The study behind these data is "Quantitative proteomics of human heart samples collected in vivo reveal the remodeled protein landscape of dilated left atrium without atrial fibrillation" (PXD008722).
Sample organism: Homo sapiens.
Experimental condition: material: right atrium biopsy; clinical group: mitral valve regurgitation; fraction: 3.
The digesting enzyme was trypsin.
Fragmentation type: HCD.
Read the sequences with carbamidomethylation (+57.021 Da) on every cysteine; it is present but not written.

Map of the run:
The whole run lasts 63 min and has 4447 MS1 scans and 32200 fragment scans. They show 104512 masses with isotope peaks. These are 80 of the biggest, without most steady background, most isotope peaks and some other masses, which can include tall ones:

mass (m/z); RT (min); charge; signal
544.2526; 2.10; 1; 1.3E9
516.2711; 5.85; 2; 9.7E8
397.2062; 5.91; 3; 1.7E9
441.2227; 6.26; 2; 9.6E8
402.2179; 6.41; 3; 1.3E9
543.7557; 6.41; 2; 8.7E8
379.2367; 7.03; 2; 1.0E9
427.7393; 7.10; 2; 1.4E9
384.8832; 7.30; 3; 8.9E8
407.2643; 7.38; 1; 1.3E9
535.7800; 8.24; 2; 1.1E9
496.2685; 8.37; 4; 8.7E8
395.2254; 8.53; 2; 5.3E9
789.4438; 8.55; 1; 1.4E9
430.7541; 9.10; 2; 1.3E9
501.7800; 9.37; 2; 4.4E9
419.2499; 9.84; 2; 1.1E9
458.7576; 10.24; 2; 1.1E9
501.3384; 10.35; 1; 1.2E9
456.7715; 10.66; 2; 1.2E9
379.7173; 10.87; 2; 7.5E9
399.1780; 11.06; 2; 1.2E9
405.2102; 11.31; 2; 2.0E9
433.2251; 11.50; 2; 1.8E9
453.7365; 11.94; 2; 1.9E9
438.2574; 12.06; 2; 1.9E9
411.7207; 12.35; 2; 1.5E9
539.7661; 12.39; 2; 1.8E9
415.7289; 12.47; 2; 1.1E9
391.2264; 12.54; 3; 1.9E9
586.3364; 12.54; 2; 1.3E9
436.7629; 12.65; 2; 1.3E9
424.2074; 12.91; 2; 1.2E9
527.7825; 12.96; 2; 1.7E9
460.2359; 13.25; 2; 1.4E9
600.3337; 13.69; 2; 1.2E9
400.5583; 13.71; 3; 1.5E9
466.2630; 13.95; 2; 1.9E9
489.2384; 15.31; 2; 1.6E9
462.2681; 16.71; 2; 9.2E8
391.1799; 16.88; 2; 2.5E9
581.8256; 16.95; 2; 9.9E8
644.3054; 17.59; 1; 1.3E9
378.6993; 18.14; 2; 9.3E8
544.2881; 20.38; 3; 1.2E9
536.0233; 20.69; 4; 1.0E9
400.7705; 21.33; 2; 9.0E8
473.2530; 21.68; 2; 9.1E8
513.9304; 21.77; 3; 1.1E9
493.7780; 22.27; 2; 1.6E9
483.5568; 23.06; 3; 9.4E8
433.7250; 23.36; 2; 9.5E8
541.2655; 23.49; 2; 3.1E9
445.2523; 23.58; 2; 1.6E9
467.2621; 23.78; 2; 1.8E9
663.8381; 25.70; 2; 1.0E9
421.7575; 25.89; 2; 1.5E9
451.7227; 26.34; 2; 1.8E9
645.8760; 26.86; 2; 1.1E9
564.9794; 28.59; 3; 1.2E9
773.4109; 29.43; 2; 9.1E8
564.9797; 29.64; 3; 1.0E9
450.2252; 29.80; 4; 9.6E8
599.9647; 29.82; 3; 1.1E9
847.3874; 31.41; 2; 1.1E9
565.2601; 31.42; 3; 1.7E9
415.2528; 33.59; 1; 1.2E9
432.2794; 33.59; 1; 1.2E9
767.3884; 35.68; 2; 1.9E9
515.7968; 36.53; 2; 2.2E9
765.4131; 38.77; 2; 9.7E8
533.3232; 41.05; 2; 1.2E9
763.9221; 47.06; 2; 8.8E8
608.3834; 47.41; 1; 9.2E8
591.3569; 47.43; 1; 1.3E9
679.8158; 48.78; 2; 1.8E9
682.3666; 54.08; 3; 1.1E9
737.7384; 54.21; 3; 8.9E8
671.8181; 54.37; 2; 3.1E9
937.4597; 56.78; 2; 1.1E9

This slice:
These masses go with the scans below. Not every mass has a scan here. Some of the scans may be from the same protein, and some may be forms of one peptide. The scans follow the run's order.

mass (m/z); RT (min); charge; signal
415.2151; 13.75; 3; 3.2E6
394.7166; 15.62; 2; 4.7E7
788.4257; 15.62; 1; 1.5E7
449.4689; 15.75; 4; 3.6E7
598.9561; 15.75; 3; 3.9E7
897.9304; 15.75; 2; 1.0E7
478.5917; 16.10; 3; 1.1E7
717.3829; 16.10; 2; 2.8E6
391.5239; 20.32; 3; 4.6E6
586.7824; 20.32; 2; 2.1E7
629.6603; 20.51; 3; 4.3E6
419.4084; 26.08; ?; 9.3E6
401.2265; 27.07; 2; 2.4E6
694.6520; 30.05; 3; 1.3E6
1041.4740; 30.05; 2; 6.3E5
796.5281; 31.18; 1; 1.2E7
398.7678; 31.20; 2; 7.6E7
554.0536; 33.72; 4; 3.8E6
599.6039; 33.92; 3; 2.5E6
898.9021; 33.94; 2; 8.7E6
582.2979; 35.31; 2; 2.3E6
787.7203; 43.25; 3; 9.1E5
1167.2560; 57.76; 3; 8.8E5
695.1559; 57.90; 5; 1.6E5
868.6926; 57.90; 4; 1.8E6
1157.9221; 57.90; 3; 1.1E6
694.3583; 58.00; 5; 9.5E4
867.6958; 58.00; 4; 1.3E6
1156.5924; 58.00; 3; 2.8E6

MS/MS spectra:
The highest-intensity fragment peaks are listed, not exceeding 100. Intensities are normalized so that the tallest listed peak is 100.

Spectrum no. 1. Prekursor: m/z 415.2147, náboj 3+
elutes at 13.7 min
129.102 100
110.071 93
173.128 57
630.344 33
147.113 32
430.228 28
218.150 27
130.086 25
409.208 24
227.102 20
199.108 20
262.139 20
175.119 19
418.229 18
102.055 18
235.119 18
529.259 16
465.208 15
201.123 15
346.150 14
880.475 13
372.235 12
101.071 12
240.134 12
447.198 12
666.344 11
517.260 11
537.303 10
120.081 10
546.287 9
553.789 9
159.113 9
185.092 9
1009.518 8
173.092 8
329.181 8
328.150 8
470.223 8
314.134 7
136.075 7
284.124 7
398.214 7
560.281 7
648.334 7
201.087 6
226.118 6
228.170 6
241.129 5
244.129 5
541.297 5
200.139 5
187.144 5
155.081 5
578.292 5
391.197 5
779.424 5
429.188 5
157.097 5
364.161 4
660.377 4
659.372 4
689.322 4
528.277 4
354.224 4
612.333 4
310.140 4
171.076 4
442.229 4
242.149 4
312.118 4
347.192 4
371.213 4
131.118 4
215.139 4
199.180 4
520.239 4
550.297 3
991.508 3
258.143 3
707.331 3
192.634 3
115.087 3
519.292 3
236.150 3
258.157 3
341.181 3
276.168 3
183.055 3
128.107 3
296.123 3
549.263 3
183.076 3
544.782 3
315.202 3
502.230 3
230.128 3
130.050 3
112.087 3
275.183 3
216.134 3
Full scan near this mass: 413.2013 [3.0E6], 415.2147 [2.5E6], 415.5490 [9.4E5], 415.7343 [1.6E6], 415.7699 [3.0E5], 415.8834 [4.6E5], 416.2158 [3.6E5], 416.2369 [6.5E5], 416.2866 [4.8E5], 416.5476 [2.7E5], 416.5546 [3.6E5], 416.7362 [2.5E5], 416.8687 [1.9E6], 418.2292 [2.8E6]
Identified fragments: 147.113 y1 +K, 262.139 y2 +D, 409.208 y3 +F, 537.303 y4 +K, 666.344 y5 +E, 779.424 y6 +L, 880.475 y7 +T, 1009.518 y8 +E, 553.789 y9^2 +P, 235.119 b2 +HP, 364.161 b3 +E, 465.208 b4 +T, 578.292 b5 +L, 707.331 b6 +E, 549.263 b9^2 +KFD, 129.102 y1-H2O, 130.086 y1-NH3, 244.129 y2-H2O, 391.197 y3-H2O, 519.292 y4-H2O, 648.334 y5-H2O, 991.508 y8-H2O, 544.782 y9-H2O^2, 346.150 b3-H2O, 447.198 b4-H2O, 560.281 b5-H2O, 689.322 b6-H2O, 550.297 a5, 310.140 internal PET-H2O, 328.150 internal PET, 520.239 internal EKFD, 102.055 imm E, 110.071 imm H, 120.081 imm F
ID: HPETLEKFDK - almost certain, 99%
Source protein: Myoglobin (MB, P02144)

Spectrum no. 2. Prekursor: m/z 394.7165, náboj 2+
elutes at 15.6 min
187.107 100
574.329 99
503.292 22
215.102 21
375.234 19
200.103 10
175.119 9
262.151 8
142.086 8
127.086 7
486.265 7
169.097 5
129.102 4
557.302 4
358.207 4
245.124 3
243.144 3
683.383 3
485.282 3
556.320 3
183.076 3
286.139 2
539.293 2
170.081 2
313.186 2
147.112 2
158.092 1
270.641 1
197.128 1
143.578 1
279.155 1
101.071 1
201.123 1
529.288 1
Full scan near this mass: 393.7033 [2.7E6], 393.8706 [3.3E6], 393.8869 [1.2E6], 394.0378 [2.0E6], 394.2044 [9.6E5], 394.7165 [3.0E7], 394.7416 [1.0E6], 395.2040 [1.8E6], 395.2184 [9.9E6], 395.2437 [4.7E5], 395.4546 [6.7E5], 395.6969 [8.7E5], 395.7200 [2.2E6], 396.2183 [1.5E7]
Identified fragments: 175.119 y1 +R, 262.151 y2 +S, 375.234 y3 +L, 503.292 y4 +Q, 574.329 y5 +A, 215.102 b2 +DV, 286.139 b3 +A, 158.092 y1-NH3, 245.124 y2-NH3, 358.207 y3-NH3, 485.282 y4-H2O, 486.265 y4-NH3, 243.144 y4-H2O^2, 556.320 y5-H2O, 557.302 y5-NH3, 279.155 y5-NH3^2, 187.107 a2, 200.103 internal AQ, 201.123 internal LS, 313.186 internal AQL, 101.071 imm Q
ID: DVAQLSR - almost certain, 99%
Source protein: Regulator of microtubule dynamics protein 1 (RMDN1, Q96DB5)

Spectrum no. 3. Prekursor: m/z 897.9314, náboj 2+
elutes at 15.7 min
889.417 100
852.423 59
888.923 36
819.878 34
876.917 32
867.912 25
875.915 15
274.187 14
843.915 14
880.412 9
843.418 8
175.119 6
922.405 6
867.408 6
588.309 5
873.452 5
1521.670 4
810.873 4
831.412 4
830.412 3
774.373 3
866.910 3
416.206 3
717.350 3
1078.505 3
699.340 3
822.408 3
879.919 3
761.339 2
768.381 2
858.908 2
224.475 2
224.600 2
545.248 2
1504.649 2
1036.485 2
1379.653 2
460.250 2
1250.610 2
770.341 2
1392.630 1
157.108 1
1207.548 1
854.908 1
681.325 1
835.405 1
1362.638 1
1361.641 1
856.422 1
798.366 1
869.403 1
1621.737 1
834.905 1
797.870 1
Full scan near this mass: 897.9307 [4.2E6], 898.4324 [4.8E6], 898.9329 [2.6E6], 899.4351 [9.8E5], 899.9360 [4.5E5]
Identified fragments: 175.119 y1 +R, 274.187 y2 +V, 460.250 y4 +GE, 588.309 y5 +Q, 717.350 y6 +E, 873.452 y7 +R, 1250.610 y10 +FTE, 1379.653 y11 +E, 768.381 y12^2 +R, 416.206 b3 +VCR, 545.248 b4 +E, 922.405 b7 +FTE, 1078.505 b8 +R, 1207.548 b9 +E, 1392.630 b11 +QG, 1521.670 b12 +E, 761.339 b12^2, 810.873 b13^2 +V, 157.108 y1-H2O, 699.340 y6-H2O, 856.422 y7-NH3, 1361.641 y11-H2O, 681.325 y11-H2O^2, 1504.649 b12-NH3, 888.923 parent-H2O^2, 889.417 parent-NH3^2, 1362.638 y11-H2O 13C
ID: VCREFTEREQGEVR - almost certain, 99%
Source protein: Ubiquitin carboxyl-terminal hydrolase isozyme L1 (UCHL1, P09936)

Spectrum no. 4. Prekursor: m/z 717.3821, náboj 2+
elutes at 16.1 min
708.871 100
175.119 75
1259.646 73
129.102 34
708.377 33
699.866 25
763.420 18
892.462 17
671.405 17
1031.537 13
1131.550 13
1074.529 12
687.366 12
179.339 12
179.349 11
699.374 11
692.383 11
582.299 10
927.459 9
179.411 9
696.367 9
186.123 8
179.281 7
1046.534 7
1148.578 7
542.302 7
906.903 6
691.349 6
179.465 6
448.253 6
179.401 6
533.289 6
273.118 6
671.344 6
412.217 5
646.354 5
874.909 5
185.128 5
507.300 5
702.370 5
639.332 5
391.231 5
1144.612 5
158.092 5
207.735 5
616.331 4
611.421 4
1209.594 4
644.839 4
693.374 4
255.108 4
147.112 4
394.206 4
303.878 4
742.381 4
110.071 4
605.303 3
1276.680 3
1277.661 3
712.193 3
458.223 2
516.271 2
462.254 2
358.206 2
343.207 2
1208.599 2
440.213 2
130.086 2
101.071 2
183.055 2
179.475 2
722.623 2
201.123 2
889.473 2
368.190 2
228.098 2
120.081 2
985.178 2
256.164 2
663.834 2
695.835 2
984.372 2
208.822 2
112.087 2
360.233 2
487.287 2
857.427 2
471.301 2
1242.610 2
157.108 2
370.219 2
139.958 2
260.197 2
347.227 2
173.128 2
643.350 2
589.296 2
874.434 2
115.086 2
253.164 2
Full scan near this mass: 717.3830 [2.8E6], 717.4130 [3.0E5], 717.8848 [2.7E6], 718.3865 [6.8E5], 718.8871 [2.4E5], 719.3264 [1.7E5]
Identified fragments: 175.119 y1 +R, 360.233 y3 +GK, 507.300 y4 +F, 692.383 y7 +GGA, 763.420 y8 +A, 892.462 y9 +E, 273.118 b4, 542.302 b6 +IR, 671.344 b7 +E, 742.381 b8 +A, 927.459 b11 +GGA, 1074.529 b12 +F, 1131.550 b13 +G, 1259.646 b14 +K, 157.108 y1-H2O, 343.207 y3-NH3, 1031.537 y10-NH3, 516.271 y10-NH3^2, 1144.612 y11-NH3, 616.331 y12-NH3^2, 644.839 y13-NH3^2, 255.108 b4-H2O, 368.190 b5-H2O, 1242.610 b14-NH3, 101.071 a2, 158.092 a3, 643.350 a7, 1046.534 a12, 708.377 parent-H2O^2, 708.871 parent-NH3^2, 173.128 internal SI-CO, 186.123 internal GK, 201.123 internal SI, 112.087 imm R-NH3, 120.081 imm F
ID: GAGSIREAGGAFGKR - almost certain, 99%
Source protein: ATPase inhibitor, mitochondrial (ATP5IF1, Q9UII2)

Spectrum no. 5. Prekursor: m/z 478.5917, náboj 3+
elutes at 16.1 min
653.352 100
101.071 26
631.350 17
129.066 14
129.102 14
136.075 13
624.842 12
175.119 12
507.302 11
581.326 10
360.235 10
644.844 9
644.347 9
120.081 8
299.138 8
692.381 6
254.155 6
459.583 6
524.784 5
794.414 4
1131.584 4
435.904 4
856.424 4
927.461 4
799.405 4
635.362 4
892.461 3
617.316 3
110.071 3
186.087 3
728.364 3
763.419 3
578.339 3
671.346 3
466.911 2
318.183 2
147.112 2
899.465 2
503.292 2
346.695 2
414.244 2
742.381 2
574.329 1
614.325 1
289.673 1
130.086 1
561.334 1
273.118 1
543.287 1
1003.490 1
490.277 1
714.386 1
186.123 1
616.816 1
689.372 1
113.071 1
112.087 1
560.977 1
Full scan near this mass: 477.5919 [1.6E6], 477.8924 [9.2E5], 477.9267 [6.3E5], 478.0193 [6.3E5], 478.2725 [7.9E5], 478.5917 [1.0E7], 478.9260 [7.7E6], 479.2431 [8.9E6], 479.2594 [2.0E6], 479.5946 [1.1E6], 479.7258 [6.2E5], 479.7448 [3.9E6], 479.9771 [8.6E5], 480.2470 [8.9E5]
Same neutral mass as scan 4, at another charge and at about the same time. Recurring here: scan 4's b8, b11, y1, y3, y4, y7, y8 and y9.
Identified fragments: 175.119 y1 +R, 360.235 y3 +GK, 507.302 y4 +F, 254.155 y4^2, 578.339 y5 +A, 289.673 y5^2, 635.362 y6 +G, 318.183 y6^2, 692.381 y7 +G, 346.695 y7^2, 763.419 y8 +A, 892.461 y9 +E, 524.784 y10^2 +R, 581.326 y11^2 +I, 624.842 y12^2 +S, 653.352 y13^2 +G, 435.904 y13^3, 459.583 y14^3 +A, 129.066 b2 +GA, 186.087 b3 +G, 273.118 b4 +S, 671.346 b7 +IRE, 742.381 b8 +A, 799.405 b9 +G, 856.424 b10 +G, 927.461 b11 +A, 490.277 y4-NH3, 644.347 y13-H2O^2, 644.844 y13-NH3^2, 101.071 a2, 714.386 a8, 899.465 a11, 186.123 internal GK, 414.244 internal GSIR, 112.087 imm R-NH3, 120.081 imm F
ID: GAGSIREAGGAFGKR - almost certain, 99%
Source protein: ATPase inhibitor, mitochondrial (ATP5IF1, Q9UII2)
Likely also present: YYGAQTVR/2 at m/z 479.24, with 503.292 y4, 574.329 y5, 631.350 y6, 794.414 y7

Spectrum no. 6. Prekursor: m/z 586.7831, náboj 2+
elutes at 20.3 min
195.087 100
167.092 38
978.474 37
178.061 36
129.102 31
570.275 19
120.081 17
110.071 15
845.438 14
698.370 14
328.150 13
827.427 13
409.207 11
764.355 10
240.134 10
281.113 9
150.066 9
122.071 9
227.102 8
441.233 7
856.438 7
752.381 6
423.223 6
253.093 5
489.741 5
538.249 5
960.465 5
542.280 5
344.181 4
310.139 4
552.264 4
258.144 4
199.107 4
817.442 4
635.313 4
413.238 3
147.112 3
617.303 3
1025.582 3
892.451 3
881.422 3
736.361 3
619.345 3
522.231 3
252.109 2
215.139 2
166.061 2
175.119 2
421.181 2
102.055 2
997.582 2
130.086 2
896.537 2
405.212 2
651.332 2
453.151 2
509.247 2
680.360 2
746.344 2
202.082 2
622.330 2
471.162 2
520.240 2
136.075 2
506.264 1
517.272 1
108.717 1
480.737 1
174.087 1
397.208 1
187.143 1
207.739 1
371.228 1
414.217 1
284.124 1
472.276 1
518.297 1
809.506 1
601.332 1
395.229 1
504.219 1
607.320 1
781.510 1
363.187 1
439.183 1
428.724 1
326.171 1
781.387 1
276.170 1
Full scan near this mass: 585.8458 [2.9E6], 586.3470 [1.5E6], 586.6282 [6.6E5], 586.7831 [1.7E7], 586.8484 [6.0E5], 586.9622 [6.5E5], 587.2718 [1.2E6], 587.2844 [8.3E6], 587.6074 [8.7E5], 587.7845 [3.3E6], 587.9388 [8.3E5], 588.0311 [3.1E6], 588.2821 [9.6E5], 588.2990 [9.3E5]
Identified fragments: 281.113 y2 +FD, 409.207 y3 +K, 538.249 y4 +E, 651.332 y5 +L, 326.171 y5^2, 752.381 y6 +T, 881.422 y7 +E, 978.474 y8 +P, 489.741 y8^2, 195.087 b2 +GH, 421.181 b4 +PE, 522.231 b5 +T, 635.313 b6 +L, 764.355 b7 +E, 892.451 b8 +K, 520.240 y4-H2O, 960.465 y8-H2O, 480.737 y8-H2O^2, 504.219 b5-H2O, 617.303 b6-H2O, 746.344 b7-H2O, 167.092 a2, 607.320 a6, 736.361 a7, 187.143 internal TL-CO, 199.107 internal PE-CO, 215.139 internal TL, 227.102 internal PE, 240.134 internal EK-H2O, 258.144 internal EK, 276.170 internal KF, 310.139 internal PET-H2O, 328.150 internal PET, 344.181 internal ETL, 371.228 internal LEK, 405.212 internal EKF, 441.233 internal PETL, 472.276 internal TLEK, 518.297 internal LEKF, 570.275 internal PETLE, 698.370 internal PETLEK, 102.055 imm E, 110.071 imm H, 120.081 imm F
ID: GHPETLEKFD - almost certain, 99%
Source protein: Myoglobin (MB, P02144)

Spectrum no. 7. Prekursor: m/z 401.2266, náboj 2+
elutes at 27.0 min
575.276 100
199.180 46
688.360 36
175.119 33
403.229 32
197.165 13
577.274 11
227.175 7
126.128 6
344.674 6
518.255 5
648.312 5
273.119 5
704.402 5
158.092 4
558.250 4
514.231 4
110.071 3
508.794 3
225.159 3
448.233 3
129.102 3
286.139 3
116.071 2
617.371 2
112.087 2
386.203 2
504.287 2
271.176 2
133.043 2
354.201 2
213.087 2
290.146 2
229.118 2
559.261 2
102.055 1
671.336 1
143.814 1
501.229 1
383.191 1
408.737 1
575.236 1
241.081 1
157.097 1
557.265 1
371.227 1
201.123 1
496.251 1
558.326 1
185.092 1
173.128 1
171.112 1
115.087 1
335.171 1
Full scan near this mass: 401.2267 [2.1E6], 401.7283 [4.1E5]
Identified fragments: 175.119 y1 +R, 290.146 y2 +D, 403.229 y3 +L, 518.255 y4 +D, 575.276 y5 +G, 688.360 y6 +L, 227.175 b2 +LL, 158.092 y1-NH3, 273.119 y2-NH3, 386.203 y3-NH3, 501.229 y4-NH3, 557.265 y5-H2O, 558.250 y5-NH3, 671.336 y6-NH3, 199.180 a2, 171.112 internal LG, 201.123 internal DL-CO, 229.118 internal DL, 286.139 internal LGD, 112.087 imm R-NH3
ID: LLGDLDR - about even, 50%; else ILGDIDR - about even, 50%
The sequence fits with Ile and with Leu.
Source protein: COMM domain-containing protein 5 (COMMD5, Q9GZQ3) (or a close relative)

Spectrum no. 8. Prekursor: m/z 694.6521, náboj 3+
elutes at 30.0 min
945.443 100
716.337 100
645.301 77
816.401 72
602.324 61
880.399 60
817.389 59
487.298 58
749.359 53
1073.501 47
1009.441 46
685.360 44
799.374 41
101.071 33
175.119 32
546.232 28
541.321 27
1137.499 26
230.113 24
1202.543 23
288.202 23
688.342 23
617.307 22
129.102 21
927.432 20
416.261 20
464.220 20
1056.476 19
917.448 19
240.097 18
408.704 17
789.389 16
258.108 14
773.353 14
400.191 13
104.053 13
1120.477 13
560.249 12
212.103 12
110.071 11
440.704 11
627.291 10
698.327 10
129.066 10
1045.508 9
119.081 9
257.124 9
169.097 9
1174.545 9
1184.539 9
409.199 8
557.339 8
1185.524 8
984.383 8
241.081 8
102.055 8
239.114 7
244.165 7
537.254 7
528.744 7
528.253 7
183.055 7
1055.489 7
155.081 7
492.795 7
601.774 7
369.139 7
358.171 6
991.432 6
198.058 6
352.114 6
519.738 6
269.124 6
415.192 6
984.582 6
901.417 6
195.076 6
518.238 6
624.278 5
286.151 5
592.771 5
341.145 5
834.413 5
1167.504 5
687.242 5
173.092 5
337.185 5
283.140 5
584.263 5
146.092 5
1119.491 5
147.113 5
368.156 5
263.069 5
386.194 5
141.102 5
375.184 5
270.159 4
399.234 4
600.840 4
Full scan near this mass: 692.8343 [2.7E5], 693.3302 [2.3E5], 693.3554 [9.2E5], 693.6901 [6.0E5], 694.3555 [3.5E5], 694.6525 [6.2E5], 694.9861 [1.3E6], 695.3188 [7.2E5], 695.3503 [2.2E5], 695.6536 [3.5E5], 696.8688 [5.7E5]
Identified fragments: 175.119 y1 +R, 288.202 y2 +L, 416.261 y3 +Q, 487.298 y4 +A, 602.324 y5 +D, 749.359 y6 +M(ox), 375.184 y6^2, 880.399 y7 +M, 440.704 y7^2, 1009.441 y8 +E, 1137.499 y9 +Q, 286.151 b2 +ER, 415.192 b3 +E, 546.232 b4 +M, 645.301 b5 +V, 716.337 b6 +A, 817.389 b7 +T, 409.199 b7^2, 945.443 b8 +Q, 1073.501 b9 +Q, 537.254 b9^2, 1202.543 b10 +E, 601.774 b10^2, 399.234 y3-NH3, 685.360 y6-CH4SO, 816.401 y7-CH4SO, 408.704 y7-CH4SO^2, 991.432 y8-H2O, 1119.491 y9-H2O, 1120.477 y9-NH3, 560.249 y9-H2O^2, 624.278 y10-H2O^2, 269.124 b2-NH3, 627.291 b5-H2O, 698.327 b6-H2O, 799.374 b7-H2O, 400.191 b7-H2O^2, 927.432 b8-H2O, 464.220 b8-H2O^2, 1055.489 b9-H2O, 1056.476 b9-NH3, 528.253 b9-H2O^2, 528.744 b9-NH3^2, 1184.539 b10-H2O, 1185.524 b10-NH3, 592.771 b10-H2O^2, 102.055 a1, 518.238 a4, 617.307 a5, 688.342 a6, 789.389 a7, 917.448 a8, 1045.508 a9, 1174.545 a10, 155.081 internal AT-H2O, 173.092 internal AT, 212.103 internal TQ-H2O, 230.113 internal TQ, 240.097 internal QE-H2O, 257.124 internal QQ, 258.108 internal QE, 263.069 internal M(ox)D, 358.171 internal TQQ, 101.071 imm Q, 104.053 imm M
ID: EREMVATQQEMM(ox)DAQLR - almost certain, 99%
Source protein: NADH dehydrogenase [ubiquinone] 1 beta subcomplex subunit 7 (NDUFB7, P17568)

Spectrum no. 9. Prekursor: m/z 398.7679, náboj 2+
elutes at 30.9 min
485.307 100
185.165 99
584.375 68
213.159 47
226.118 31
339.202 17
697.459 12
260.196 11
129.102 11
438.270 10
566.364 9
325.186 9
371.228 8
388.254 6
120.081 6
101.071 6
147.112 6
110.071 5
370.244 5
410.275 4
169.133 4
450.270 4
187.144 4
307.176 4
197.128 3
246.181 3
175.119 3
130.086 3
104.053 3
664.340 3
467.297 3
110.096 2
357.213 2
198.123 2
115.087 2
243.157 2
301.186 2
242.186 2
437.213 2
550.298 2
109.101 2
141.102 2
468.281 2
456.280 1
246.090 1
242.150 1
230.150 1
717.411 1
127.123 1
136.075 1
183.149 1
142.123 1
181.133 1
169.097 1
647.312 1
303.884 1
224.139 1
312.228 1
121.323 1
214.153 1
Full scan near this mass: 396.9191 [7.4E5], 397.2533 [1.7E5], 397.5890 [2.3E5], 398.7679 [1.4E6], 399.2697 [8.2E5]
Identified fragments: 147.112 y1 +K, 260.196 y2 +L, 388.254 y3 +Q, 485.307 y4 +P, 243.157 y4^2, 584.375 y5 +V, 697.459 y6 +I, 213.159 b2 +VI, 312.228 b3 +V, 129.102 y1-H2O, 130.086 y1-NH3, 242.186 y2-H2O, 370.244 y3-H2O, 371.228 y3-NH3, 467.297 y4-H2O, 468.281 y4-NH3, 185.165 a2, 169.133 internal VP-CO, 197.128 internal VP, 198.123 internal PQ-CO, 214.153 internal QL-CO, 226.118 internal PQ, 242.150 internal QL, 325.186 internal VPQ, 339.202 internal PQL, 438.270 internal IVPQ, 101.071 imm Q
ID: VIVPQLK - almost certain, 99%
Source protein: Aminomethyltransferase, mitochondrial (AMT, P48728)

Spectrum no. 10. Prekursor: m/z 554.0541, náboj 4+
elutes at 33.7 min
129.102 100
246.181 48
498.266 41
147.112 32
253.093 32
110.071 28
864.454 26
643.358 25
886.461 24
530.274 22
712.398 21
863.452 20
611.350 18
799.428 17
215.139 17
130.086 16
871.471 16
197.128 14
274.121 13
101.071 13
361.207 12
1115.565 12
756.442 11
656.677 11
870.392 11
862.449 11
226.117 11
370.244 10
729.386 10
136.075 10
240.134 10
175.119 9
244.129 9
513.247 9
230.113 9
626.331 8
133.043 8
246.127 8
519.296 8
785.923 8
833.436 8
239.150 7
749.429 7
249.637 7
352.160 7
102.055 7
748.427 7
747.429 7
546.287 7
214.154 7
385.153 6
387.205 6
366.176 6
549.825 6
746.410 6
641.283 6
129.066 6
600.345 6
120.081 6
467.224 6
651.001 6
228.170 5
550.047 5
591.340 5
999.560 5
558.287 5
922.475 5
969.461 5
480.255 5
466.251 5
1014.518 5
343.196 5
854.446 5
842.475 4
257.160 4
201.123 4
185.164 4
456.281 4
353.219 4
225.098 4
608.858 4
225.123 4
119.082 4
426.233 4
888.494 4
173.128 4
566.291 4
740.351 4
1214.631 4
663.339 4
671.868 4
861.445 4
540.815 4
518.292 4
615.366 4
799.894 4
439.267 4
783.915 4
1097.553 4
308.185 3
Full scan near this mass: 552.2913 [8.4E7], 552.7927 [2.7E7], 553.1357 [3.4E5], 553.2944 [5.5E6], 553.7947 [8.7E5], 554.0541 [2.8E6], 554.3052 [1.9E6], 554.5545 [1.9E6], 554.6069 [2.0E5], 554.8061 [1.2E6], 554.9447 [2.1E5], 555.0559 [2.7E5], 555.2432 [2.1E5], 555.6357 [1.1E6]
Identified fragments: 147.112 y1 +K, 246.181 y2 +V, 361.207 y3 +D, 498.266 y4 +H, 249.637 y4^2, 611.350 y5 +I, 712.398 y6 +T, 799.428 y7 +S, 886.461 y8 +S, 1014.518 y9 +Q, 1115.565 y10 +T, 558.287 y10^2, 1214.631 y11 +V, 671.868 y12^2 +K, 729.386 y13^2 +D, 785.923 y14^2 +L, 922.475 y16^2 +CI, 257.160 b2 +KQ, 370.244 b3 +I, 530.274 b4 +C, 643.358 b5 +I, 756.442 b6 +L, 871.471 b7 +D, 999.560 b8 +K, 549.825 b9^2 +V, 600.345 b10^2 +T, 656.677 b17^3, 129.102 y1-H2O, 130.086 y1-NH3, 228.170 y2-H2O, 343.196 y3-H2O, 480.255 y4-H2O, 1097.553 y10-H2O, 239.150 b2-H2O, 240.134 b2-NH3, 120.081 b2-H2O^2, 353.219 b3-NH3, 513.247 b4-NH3, 626.331 b5-NH3, 854.446 b7-NH3, 540.815 b9-H2O^2, 591.340 b10-H2O^2, 615.366 a5, 173.128 internal VT-CO, 197.128 internal TI-H2O, 201.123 internal VT, 215.139 internal TI, 225.098 internal HD-CO, 230.113 internal TQ, 244.129 internal DK, 246.127 internal IC-CO, 253.093 internal HD, 274.121 internal IC, 352.160 internal HDV, 366.176 internal IHD, 387.205 internal ICI, 456.281 internal LDKV, 467.224 internal TIHD, 101.071 imm Q, 110.071 imm H, 133.043 imm C(cam)
ID: KQICILDKVTQSSTIHDVK - almost certain, 99%
Source protein: Trans-2,3-enoyl-CoA reductase-like (TECRL, Q5HYJ1)

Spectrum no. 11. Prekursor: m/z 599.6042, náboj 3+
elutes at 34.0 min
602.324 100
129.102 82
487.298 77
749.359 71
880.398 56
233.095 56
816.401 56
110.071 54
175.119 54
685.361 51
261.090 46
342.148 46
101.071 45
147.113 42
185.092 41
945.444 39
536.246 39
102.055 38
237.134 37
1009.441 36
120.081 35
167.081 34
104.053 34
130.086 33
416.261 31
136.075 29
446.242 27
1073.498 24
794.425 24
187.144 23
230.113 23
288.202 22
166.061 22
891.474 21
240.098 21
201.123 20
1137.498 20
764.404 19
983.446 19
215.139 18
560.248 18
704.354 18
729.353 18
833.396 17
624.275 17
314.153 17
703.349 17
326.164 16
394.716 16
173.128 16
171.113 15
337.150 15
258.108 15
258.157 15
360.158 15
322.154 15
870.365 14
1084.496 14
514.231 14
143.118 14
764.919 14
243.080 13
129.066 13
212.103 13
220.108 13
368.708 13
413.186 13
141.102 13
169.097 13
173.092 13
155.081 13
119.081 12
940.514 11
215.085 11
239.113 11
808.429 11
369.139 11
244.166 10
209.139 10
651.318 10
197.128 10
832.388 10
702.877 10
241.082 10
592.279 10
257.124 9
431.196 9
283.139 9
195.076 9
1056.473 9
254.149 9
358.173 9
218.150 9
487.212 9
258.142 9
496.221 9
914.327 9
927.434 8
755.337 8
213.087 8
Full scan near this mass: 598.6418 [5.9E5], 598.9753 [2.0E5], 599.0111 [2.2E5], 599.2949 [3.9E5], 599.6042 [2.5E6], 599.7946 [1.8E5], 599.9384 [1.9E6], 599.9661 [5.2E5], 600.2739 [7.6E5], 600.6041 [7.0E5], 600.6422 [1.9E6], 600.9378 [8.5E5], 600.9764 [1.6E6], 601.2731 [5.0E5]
Compared with scan 8, the neutral mass is about 285.14 Da lighter. The peaks in common include scan 8's y2, y3, y4, y5, y6, y7, y8 and y9. Shifted by that mass: scan 8's b4 to 261.090 (b2 here), b5 to 360.158 (b3 here), b6 to 431.196 (b4 here).
Identified fragments: 175.119 y1 +R, 288.202 y2 +L, 416.261 y3 +Q, 487.298 y4 +A, 602.324 y5 +D, 749.359 y6 +M(ox), 880.398 y7 +M, 1009.441 y8 +E, 1137.498 y9 +Q, 261.090 b2 +EM, 360.158 b3 +V, 431.196 b4 +A, 685.361 y6-CH4SO, 816.401 y7-CH4SO, 945.444 y8-CH4SO, 496.221 y8-H2O^2, 1073.498 y9-CH4SO, 560.248 y9-H2O^2, 624.275 y10-H2O^2, 243.080 b2-H2O, 342.148 b3-H2O, 413.186 b4-H2O, 514.231 b5-H2O, 102.055 a1, 233.095 a2, 358.173 internal TQQ, 487.212 internal TQQE, 101.071 imm Q, 104.053 imm M
ID: EMVATQQEMM(ox)DAQLR - almost certain, 99%
Source protein: NADH dehydrogenase [ubiquinone] 1 beta subcomplex subunit 7 (NDUFB7, P17568)

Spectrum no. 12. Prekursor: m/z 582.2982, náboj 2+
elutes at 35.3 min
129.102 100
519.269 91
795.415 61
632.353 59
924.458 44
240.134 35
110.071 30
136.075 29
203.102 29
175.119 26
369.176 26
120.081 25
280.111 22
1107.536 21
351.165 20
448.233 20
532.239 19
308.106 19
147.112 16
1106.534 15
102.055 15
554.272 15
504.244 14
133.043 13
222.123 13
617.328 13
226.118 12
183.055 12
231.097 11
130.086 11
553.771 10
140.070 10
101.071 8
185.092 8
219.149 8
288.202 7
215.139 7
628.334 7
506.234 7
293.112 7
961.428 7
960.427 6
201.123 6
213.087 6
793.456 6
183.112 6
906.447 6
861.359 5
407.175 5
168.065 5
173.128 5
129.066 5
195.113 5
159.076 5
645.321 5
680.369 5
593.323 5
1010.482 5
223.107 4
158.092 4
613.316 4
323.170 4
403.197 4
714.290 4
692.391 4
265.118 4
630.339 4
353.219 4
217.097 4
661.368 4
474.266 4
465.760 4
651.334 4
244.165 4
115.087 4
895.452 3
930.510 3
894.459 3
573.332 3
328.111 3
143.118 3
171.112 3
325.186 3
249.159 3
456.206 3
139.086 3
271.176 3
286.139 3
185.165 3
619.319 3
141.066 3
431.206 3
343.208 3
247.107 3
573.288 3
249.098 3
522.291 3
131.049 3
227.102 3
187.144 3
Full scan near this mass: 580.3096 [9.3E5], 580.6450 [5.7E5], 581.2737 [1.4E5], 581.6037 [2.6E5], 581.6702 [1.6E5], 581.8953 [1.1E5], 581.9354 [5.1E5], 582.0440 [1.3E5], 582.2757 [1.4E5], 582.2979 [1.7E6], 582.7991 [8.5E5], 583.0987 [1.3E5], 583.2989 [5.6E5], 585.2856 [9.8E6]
Identified fragments: 175.119 y1 +R, 288.202 y2 +L, 448.233 y3 +C, 519.269 y4 +A, 632.353 y5 +I, 795.415 y6 +Y, 924.458 y7 +E, 240.134 b2 +(pyro)-QK, 369.176 b3 +E, 532.239 b4 +Y, 645.321 b5 +I, 158.092 y1-NH3, 271.176 y2-NH3, 431.206 y3-NH3, 906.447 y7-H2O, 222.123 b2-H2O, 223.107 b2-NH3, 351.165 b3-H2O, 504.244 a4, 617.328 a5, 573.288 parent-H2O^2, 265.118 internal EY-CO, 293.112 internal EY, 101.071 imm Q, 102.055 imm E, 133.043 imm C(cam), 136.075 imm Y
ID: (pyro)-QKEYIACLR - almost certain, 99%
Source protein: Leucine-rich repeat flightless-interacting protein 2 (LRRFIP2, Q9Y608)
Likely also present: TECFVPDDKEEFVK/3 at m/z 581.60, with 147.112 y1, 231.097 b2, 522.291 y4, 651.334 y5, 894.459 y7, 1106.534 y9

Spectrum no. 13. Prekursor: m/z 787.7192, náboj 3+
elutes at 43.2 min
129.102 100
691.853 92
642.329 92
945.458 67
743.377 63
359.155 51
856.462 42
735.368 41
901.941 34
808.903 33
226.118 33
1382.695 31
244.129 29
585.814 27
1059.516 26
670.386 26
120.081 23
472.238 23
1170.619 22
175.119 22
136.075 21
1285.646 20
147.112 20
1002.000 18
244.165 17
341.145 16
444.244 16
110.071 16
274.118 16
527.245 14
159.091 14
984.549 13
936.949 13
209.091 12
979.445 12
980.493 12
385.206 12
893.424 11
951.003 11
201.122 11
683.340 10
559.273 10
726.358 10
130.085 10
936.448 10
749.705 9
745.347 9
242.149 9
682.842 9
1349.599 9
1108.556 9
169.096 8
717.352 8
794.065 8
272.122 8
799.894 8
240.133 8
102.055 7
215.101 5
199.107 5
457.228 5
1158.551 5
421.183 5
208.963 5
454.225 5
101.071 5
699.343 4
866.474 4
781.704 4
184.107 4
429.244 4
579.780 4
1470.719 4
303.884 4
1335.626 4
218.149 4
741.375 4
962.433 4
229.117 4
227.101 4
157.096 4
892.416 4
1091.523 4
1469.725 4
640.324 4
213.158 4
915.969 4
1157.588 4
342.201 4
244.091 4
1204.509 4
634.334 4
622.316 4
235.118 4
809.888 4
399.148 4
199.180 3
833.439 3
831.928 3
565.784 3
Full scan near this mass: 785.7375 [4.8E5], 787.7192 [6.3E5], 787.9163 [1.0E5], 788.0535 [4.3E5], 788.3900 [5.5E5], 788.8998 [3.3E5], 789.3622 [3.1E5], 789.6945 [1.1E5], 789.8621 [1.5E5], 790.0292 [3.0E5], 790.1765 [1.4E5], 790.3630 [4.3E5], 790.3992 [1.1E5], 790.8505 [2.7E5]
Identified fragments: 175.119 y1 +R, 642.329 y5, 743.377 y6 +T, 856.462 y7 +L, 984.549 y8 +K, 1170.619 y10 +GE, 585.814 y10^2, 1285.646 y11 +N(deam), 1382.695 y12 +P, 691.853 y12^2, 1469.725 y13 +S, 735.368 y13^2, 808.903 y14^2 +F, 901.941 y15^2 +W, 945.458 y16^2 +S, 1002.000 y17^2 +I, 1059.516 y18^2 +D, 244.129 b2 +DK, 359.155 b3 +D, 472.238 b4 +I, 559.273 b5 +S, 745.347 b6 +W, 892.416 b7 +F, 979.445 b8 +S, 809.888 b14^2, 726.358 y6-NH3, 682.842 y12-H2O^2, 683.340 y12-NH3^2, 799.894 y14-H2O^2, 893.424 y15-NH3^2, 936.448 y16-H2O^2, 936.949 y16-NH3^2, 226.118 b2-H2O, 227.101 b2-NH3, 341.145 b3-H2O, 454.225 b4-H2O, 444.244 a4, 717.352 a6, 199.107 internal TP, 201.122 internal IS, 229.117 internal DI, 274.118 internal SW, 399.148 internal PN(deam)GE, 421.183 internal SWF, 527.245 internal PN(deam)GEK, 640.324 internal PN(deam)GEKL, 101.071 imm Q, 102.055 imm E, 120.081 imm F, 159.091 imm W, 1470.719 y13 13C
ID: DKDISWFSPN(deam)GEKLTPNQQR - almost certain, 99%
Source protein: Neural cell adhesion molecule 1 (NCAM1, P13591)

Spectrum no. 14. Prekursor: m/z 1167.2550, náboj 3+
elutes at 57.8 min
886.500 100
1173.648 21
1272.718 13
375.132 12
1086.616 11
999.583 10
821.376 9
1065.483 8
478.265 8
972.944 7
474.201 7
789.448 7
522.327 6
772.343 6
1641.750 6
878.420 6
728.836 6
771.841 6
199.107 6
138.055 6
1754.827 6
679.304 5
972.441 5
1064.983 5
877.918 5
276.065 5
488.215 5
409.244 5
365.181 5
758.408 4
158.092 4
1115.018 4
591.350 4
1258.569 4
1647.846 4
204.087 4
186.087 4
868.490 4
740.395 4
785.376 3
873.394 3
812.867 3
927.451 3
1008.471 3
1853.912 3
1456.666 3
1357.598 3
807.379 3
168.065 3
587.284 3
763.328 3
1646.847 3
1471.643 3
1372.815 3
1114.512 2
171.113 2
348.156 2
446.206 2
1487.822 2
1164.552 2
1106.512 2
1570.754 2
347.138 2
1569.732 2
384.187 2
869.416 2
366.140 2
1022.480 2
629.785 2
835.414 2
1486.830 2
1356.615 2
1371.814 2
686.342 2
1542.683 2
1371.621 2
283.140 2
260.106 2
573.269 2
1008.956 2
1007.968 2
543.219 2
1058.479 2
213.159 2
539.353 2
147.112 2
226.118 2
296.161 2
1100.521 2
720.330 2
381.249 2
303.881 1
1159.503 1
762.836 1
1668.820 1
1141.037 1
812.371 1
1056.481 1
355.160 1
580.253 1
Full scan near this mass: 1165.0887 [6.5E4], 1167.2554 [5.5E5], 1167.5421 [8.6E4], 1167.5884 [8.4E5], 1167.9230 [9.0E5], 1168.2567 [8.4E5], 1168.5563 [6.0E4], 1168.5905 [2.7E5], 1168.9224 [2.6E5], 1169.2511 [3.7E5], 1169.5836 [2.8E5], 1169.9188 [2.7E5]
Identified fragments: 147.112 y1 +K, 365.181 y2 +W(diox), 478.265 y3 +I, 591.350 y4 +I, 789.448 y6 +PT, 886.500 y7 +P, 999.583 y8 +L, 1086.616 y9 +S, 1173.648 y10 +S, 1272.718 y11 +V, 1646.847 y14 +CDV, 186.087 b2 +NA, 283.140 b3 +P, 384.187 b4 +T, 1356.615 b12, 1471.643 b13 +D, 1542.683 b14 +A, 771.841 b14^2, 1641.750 b15 +V, 821.376 b15^2, 1754.827 b16 +I, 877.918 b16^2, 1853.912 b17 +V, 927.451 b17^2, 1064.983 b19^2 +CD, 1114.512 b20^2 +V, 348.156 y2-NH3, 868.490 y7-H2O, 720.330 b7-H2O, 762.836 b14-H2O^2, 763.328 b14-NH3^2, 812.371 b15-H2O^2, 812.867 b15-NH3^2, 1668.820 b30-NH3^2, 158.092 a2, 171.113 internal AV, 199.107 internal PT, 213.159 internal VI, 226.118 internal PQ, 260.106 internal VC, 276.065 internal CD, 296.161 internal PTP, 355.160 internal PQE, 375.132 internal VCD, 409.244 internal LPPT, 474.201 internal VCDV, 488.215 internal IVCD, 522.327 internal PPTII, 740.395 internal PPTIIW(diox), 772.343 b14^2 13C, 878.420 b16^2 13C, 1065.483 b19^2 13C, 1115.018 b20^2 13C, 1647.846 y14 13C
ID: NAPTPQEFREGEDAVIVCDVVSSLPPTIIW(diox)K - highly likely, 90%
Source protein: Neural cell adhesion molecule 1 (NCAM1, P13591)

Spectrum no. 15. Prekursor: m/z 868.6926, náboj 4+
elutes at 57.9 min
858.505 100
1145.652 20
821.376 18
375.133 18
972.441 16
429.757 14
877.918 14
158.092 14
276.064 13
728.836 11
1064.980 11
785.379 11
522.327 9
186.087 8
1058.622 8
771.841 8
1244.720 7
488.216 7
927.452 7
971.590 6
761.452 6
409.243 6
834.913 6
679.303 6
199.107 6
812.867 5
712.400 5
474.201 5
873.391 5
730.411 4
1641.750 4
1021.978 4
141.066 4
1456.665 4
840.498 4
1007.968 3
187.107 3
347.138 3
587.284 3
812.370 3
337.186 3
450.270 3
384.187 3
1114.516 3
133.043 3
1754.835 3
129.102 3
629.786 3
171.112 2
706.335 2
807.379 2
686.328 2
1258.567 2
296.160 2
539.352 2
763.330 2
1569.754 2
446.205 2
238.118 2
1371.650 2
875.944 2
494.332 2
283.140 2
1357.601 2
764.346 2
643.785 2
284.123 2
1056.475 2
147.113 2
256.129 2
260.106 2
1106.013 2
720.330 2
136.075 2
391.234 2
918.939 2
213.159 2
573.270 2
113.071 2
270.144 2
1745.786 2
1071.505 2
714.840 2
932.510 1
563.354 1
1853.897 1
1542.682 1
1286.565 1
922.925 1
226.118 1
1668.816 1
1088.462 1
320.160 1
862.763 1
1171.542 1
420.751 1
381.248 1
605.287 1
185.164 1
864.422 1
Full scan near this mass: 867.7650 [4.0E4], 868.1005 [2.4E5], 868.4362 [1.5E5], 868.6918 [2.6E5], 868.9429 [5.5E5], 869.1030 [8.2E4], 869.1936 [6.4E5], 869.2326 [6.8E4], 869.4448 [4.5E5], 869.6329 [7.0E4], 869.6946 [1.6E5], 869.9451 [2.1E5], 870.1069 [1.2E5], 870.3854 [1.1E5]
Relative to scan 14, the neutral mass is about 28.00 Da lighter. The peaks in common include that scan's b15^2, b16, b16^2, b17, b17^2, b19^2, b20^2 and y1. Shifted by that mass: that scan's y2 to 337.186, y3 to 450.270, y4 to 563.354, y6 to 761.452, y7 to 858.505.
Identified fragments: 147.113 y1 +K, 337.186 y2 +W(kyn), 450.270 y3 +I, 563.354 y4 +I, 761.452 y6 +PT, 858.505 y7 +P, 429.757 y7^2, 971.590 y8 +L, 1058.622 y9 +S, 1145.652 y10 +S, 1244.720 y11 +V, 186.087 b2 +NA, 283.140 b3 +P, 384.187 b4 +T, 1542.682 b14, 771.841 b14^2, 1641.750 b15 +V, 821.376 b15^2, 1754.835 b16 +I, 877.918 b16^2, 1853.897 b17 +V, 927.452 b17^2, 1064.980 b19^2 +CD, 1114.516 b20^2 +V, 129.102 y1-H2O, 320.160 y2-NH3, 840.498 y7-H2O, 420.751 y7-H2O^2, 720.330 b7-H2O, 605.287 b11-H2O^2, 763.330 b14-NH3^2, 812.370 b15-H2O^2, 812.867 b15-NH3^2, 918.939 b17-NH3^2, 1056.475 b19-NH3^2, 158.092 a2, 171.112 internal AV, 185.164 internal VI-CO, 187.107 internal VS, 199.107 internal PT, 213.159 internal VI, 226.118 internal PQ, 260.106 internal VC, 270.144 internal APT, 276.064 internal CD, 296.160 internal PTP, 375.133 internal VCD, 409.243 internal LPPT, 474.201 internal VCDV, 488.216 internal IVCD, 522.327 internal PPTII, 712.400 internal PPTIIW(kyn), 133.043 imm C(cam)
ID: NAPTPQEFREGEDAVIVCDVVSSLPPTIIW(kyn)K - highly likely, 90%
Source protein: Neural cell adhesion molecule 1 (NCAM1, P13591)

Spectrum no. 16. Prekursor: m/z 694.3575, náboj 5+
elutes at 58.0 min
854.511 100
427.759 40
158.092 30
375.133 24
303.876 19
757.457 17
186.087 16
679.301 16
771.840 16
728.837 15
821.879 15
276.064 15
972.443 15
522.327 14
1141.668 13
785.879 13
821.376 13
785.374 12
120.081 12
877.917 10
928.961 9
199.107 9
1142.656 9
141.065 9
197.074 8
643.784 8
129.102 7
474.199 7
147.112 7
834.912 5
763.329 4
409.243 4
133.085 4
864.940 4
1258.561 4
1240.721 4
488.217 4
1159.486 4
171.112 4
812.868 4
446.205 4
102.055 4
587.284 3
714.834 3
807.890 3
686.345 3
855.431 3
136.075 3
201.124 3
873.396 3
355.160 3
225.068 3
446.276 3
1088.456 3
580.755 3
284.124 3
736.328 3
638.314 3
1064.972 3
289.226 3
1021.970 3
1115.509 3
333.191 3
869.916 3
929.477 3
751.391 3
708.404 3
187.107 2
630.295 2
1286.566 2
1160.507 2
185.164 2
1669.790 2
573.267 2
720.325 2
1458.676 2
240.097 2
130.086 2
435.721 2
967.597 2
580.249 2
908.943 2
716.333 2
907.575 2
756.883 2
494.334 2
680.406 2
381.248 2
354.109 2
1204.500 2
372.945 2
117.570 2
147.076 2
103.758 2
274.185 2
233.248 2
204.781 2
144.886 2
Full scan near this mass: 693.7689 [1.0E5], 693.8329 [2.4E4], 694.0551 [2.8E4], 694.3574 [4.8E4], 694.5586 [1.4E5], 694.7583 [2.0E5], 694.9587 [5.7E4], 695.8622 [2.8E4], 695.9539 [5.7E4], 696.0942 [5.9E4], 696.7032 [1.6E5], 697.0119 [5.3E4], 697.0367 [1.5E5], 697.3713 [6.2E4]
Relative to scan 15, this peptide measures about 3.99 Da lighter. Shared peaks include that scan's b2, b14^2, b15^2, b16^2, b19^2 and y1. Shifted by that mass, divided by the ion's charge: that scan's y2 to 333.191, y3 to 446.276, y6 to 757.457, y7 to 854.511, y7^2 to 427.759.
Identified fragments: 147.112 y1 +K, 333.191 y2 +W, 446.276 y3 +I, 757.457 y6 +PTI, 854.511 y7 +P, 427.759 y7^2, 967.597 y8 +L, 1141.668 y10 +SS, 1240.721 y11 +V, 186.087 b2 +NA, 736.328 b13^2, 771.840 b14^2 +A, 821.376 b15^2 +V, 877.917 b16^2 +I, 1064.972 b19^2 +VCD, 129.102 y1-H2O, 130.086 y1-NH3, 720.325 b7-H2O, 763.329 b14-NH3^2, 812.868 b15-NH3^2, 158.092 a2, 171.112 internal AV, 187.107 internal VS, 199.107 internal PT, 201.124 internal SL, 276.064 internal CD, 355.160 internal PQE, 375.133 internal VCD, 409.243 internal LPPT, 474.199 internal VCDV, 488.217 internal IVCD, 522.327 internal PPTII, 708.404 internal PPTIIW, 102.055 imm E, 120.081 imm F, 821.879 b15^2 13C
ID: NAPTPQEFREGEDAVIVCDVVSSLPPTIIWK - highly likely, 90%
Source protein: Neural cell adhesion molecule 1 (NCAM1, P13591)

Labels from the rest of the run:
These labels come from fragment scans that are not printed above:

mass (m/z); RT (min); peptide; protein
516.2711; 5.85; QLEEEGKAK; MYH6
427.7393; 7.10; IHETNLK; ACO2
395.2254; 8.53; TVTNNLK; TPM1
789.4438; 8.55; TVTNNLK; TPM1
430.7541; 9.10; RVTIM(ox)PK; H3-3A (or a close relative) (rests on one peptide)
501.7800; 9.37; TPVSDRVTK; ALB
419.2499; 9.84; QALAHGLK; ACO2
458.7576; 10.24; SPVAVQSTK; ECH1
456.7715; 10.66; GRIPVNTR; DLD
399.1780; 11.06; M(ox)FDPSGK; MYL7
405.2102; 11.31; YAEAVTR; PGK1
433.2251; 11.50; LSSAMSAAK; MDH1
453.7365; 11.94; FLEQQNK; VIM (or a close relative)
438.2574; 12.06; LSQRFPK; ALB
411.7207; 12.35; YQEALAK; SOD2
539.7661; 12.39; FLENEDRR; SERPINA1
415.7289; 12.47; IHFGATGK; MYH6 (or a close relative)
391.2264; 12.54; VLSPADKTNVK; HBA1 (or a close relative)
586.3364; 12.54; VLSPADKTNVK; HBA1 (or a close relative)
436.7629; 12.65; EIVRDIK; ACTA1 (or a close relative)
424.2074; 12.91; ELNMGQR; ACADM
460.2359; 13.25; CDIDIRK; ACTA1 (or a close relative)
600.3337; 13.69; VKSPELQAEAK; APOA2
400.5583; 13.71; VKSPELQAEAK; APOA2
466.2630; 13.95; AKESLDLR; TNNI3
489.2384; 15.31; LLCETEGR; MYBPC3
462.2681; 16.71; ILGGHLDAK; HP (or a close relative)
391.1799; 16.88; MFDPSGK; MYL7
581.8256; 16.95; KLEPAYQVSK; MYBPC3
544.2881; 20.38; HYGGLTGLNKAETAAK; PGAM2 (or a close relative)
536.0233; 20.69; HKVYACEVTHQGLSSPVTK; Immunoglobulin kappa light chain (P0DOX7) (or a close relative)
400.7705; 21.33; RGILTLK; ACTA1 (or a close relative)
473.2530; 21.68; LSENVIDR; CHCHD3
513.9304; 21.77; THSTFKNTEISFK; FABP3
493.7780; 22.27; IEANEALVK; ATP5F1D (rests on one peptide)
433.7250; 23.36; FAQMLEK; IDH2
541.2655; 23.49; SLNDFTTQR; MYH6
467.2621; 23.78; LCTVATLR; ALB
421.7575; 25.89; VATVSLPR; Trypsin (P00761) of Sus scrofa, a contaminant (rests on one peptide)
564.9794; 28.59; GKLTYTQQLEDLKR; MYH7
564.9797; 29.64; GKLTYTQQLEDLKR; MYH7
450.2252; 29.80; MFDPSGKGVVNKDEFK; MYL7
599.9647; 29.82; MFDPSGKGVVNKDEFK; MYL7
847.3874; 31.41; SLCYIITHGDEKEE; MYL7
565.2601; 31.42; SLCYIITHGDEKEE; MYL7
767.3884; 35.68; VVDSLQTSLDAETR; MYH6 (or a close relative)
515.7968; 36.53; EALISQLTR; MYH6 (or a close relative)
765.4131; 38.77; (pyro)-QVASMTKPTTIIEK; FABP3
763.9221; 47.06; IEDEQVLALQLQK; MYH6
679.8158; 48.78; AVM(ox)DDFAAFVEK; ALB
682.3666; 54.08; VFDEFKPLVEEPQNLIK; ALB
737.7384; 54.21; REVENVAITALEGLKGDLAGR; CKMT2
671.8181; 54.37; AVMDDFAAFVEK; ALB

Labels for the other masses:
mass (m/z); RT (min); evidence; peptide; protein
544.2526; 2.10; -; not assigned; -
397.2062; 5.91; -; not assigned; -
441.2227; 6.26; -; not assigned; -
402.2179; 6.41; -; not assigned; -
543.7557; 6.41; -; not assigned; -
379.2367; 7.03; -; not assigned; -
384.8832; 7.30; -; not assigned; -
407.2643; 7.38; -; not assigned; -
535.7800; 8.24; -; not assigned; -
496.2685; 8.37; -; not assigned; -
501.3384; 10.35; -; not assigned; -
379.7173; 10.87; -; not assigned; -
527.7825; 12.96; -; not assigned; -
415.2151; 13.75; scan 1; HPETLEKFDK; MB
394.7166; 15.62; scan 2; DVAQLSR; RMDN1
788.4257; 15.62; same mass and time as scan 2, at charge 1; DVAQLSR; RMDN1
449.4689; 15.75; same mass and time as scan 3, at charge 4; VCREFTEREQGEVR; UCHL1
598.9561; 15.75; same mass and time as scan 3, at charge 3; VCREFTEREQGEVR; UCHL1
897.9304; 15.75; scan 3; VCREFTEREQGEVR; UCHL1
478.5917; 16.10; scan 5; GAGSIREAGGAFGKR; ATP5IF1
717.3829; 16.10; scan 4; GAGSIREAGGAFGKR; ATP5IF1
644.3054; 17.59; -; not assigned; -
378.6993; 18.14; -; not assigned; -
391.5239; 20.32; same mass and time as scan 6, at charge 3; GHPETLEKFD; MB
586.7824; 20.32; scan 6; GHPETLEKFD; MB
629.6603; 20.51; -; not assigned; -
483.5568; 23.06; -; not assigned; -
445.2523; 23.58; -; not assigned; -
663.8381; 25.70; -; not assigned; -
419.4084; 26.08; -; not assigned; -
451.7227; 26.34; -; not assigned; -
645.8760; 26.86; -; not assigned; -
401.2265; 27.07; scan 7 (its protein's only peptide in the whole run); LLGDLDR (I or L uncertain); COMMD5 (or a close relative) (rests on one peptide)
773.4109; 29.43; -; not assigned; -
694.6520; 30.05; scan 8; EREMVATQQEMM(ox)DAQLR; NDUFB7
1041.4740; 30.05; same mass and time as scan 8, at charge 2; EREMVATQQEMM(ox)DAQLR; NDUFB7
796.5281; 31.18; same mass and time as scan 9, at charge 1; VIVPQLK; AMT
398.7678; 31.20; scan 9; VIVPQLK; AMT
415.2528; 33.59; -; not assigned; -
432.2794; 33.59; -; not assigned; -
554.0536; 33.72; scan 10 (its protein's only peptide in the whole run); KQICILDKVTQSSTIHDVK; TECRL (rests on one peptide)
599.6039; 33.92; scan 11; EMVATQQEMM(ox)DAQLR; NDUFB7
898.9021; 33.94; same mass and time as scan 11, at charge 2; EMVATQQEMM(ox)DAQLR; NDUFB7
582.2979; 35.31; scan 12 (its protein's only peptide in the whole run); (pyro)-QKEYIACLR; LRRFIP2 (rests on one peptide)
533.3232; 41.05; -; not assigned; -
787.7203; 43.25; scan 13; DKDISWFSPN(deam)GEKLTPNQQR; NCAM1
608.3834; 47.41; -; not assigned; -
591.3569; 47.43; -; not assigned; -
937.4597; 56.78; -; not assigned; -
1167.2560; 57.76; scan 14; NAPTPQEFREGEDAVIVCDVVSSLPPTIIW(diox)K; NCAM1
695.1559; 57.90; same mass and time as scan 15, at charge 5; NAPTPQEFREGEDAVIVCDVVSSLPPTIIW(kyn)K; NCAM1
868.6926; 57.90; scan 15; NAPTPQEFREGEDAVIVCDVVSSLPPTIIW(kyn)K; NCAM1
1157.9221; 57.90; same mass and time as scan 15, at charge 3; NAPTPQEFREGEDAVIVCDVVSSLPPTIIW(kyn)K; NCAM1
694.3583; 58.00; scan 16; NAPTPQEFREGEDAVIVCDVVSSLPPTIIWK; NCAM1
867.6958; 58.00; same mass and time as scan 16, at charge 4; NAPTPQEFREGEDAVIVCDVVSSLPPTIIWK; NCAM1
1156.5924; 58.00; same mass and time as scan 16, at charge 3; NAPTPQEFREGEDAVIVCDVVSSLPPTIIWK; NCAM1

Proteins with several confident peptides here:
- Scans 1 and 6: 2 peptides of Myoglobin (MB, P02144). These scans cover residues 36-46 of its 154 residues.
- Scans 8 and 11: 2 peptides of NADH dehydrogenase [ubiquinone] 1 beta subcomplex subunit 7 (NDUFB7, P17568). These scans cover residues 36-52 of its 137 residues.
- Scans 13, 14, 15 and 16: 2 peptides of Neural cell adhesion molecule 1 (NCAM1, P13591). These scans cover residues 49-68 and 122-152 of its 858 residues.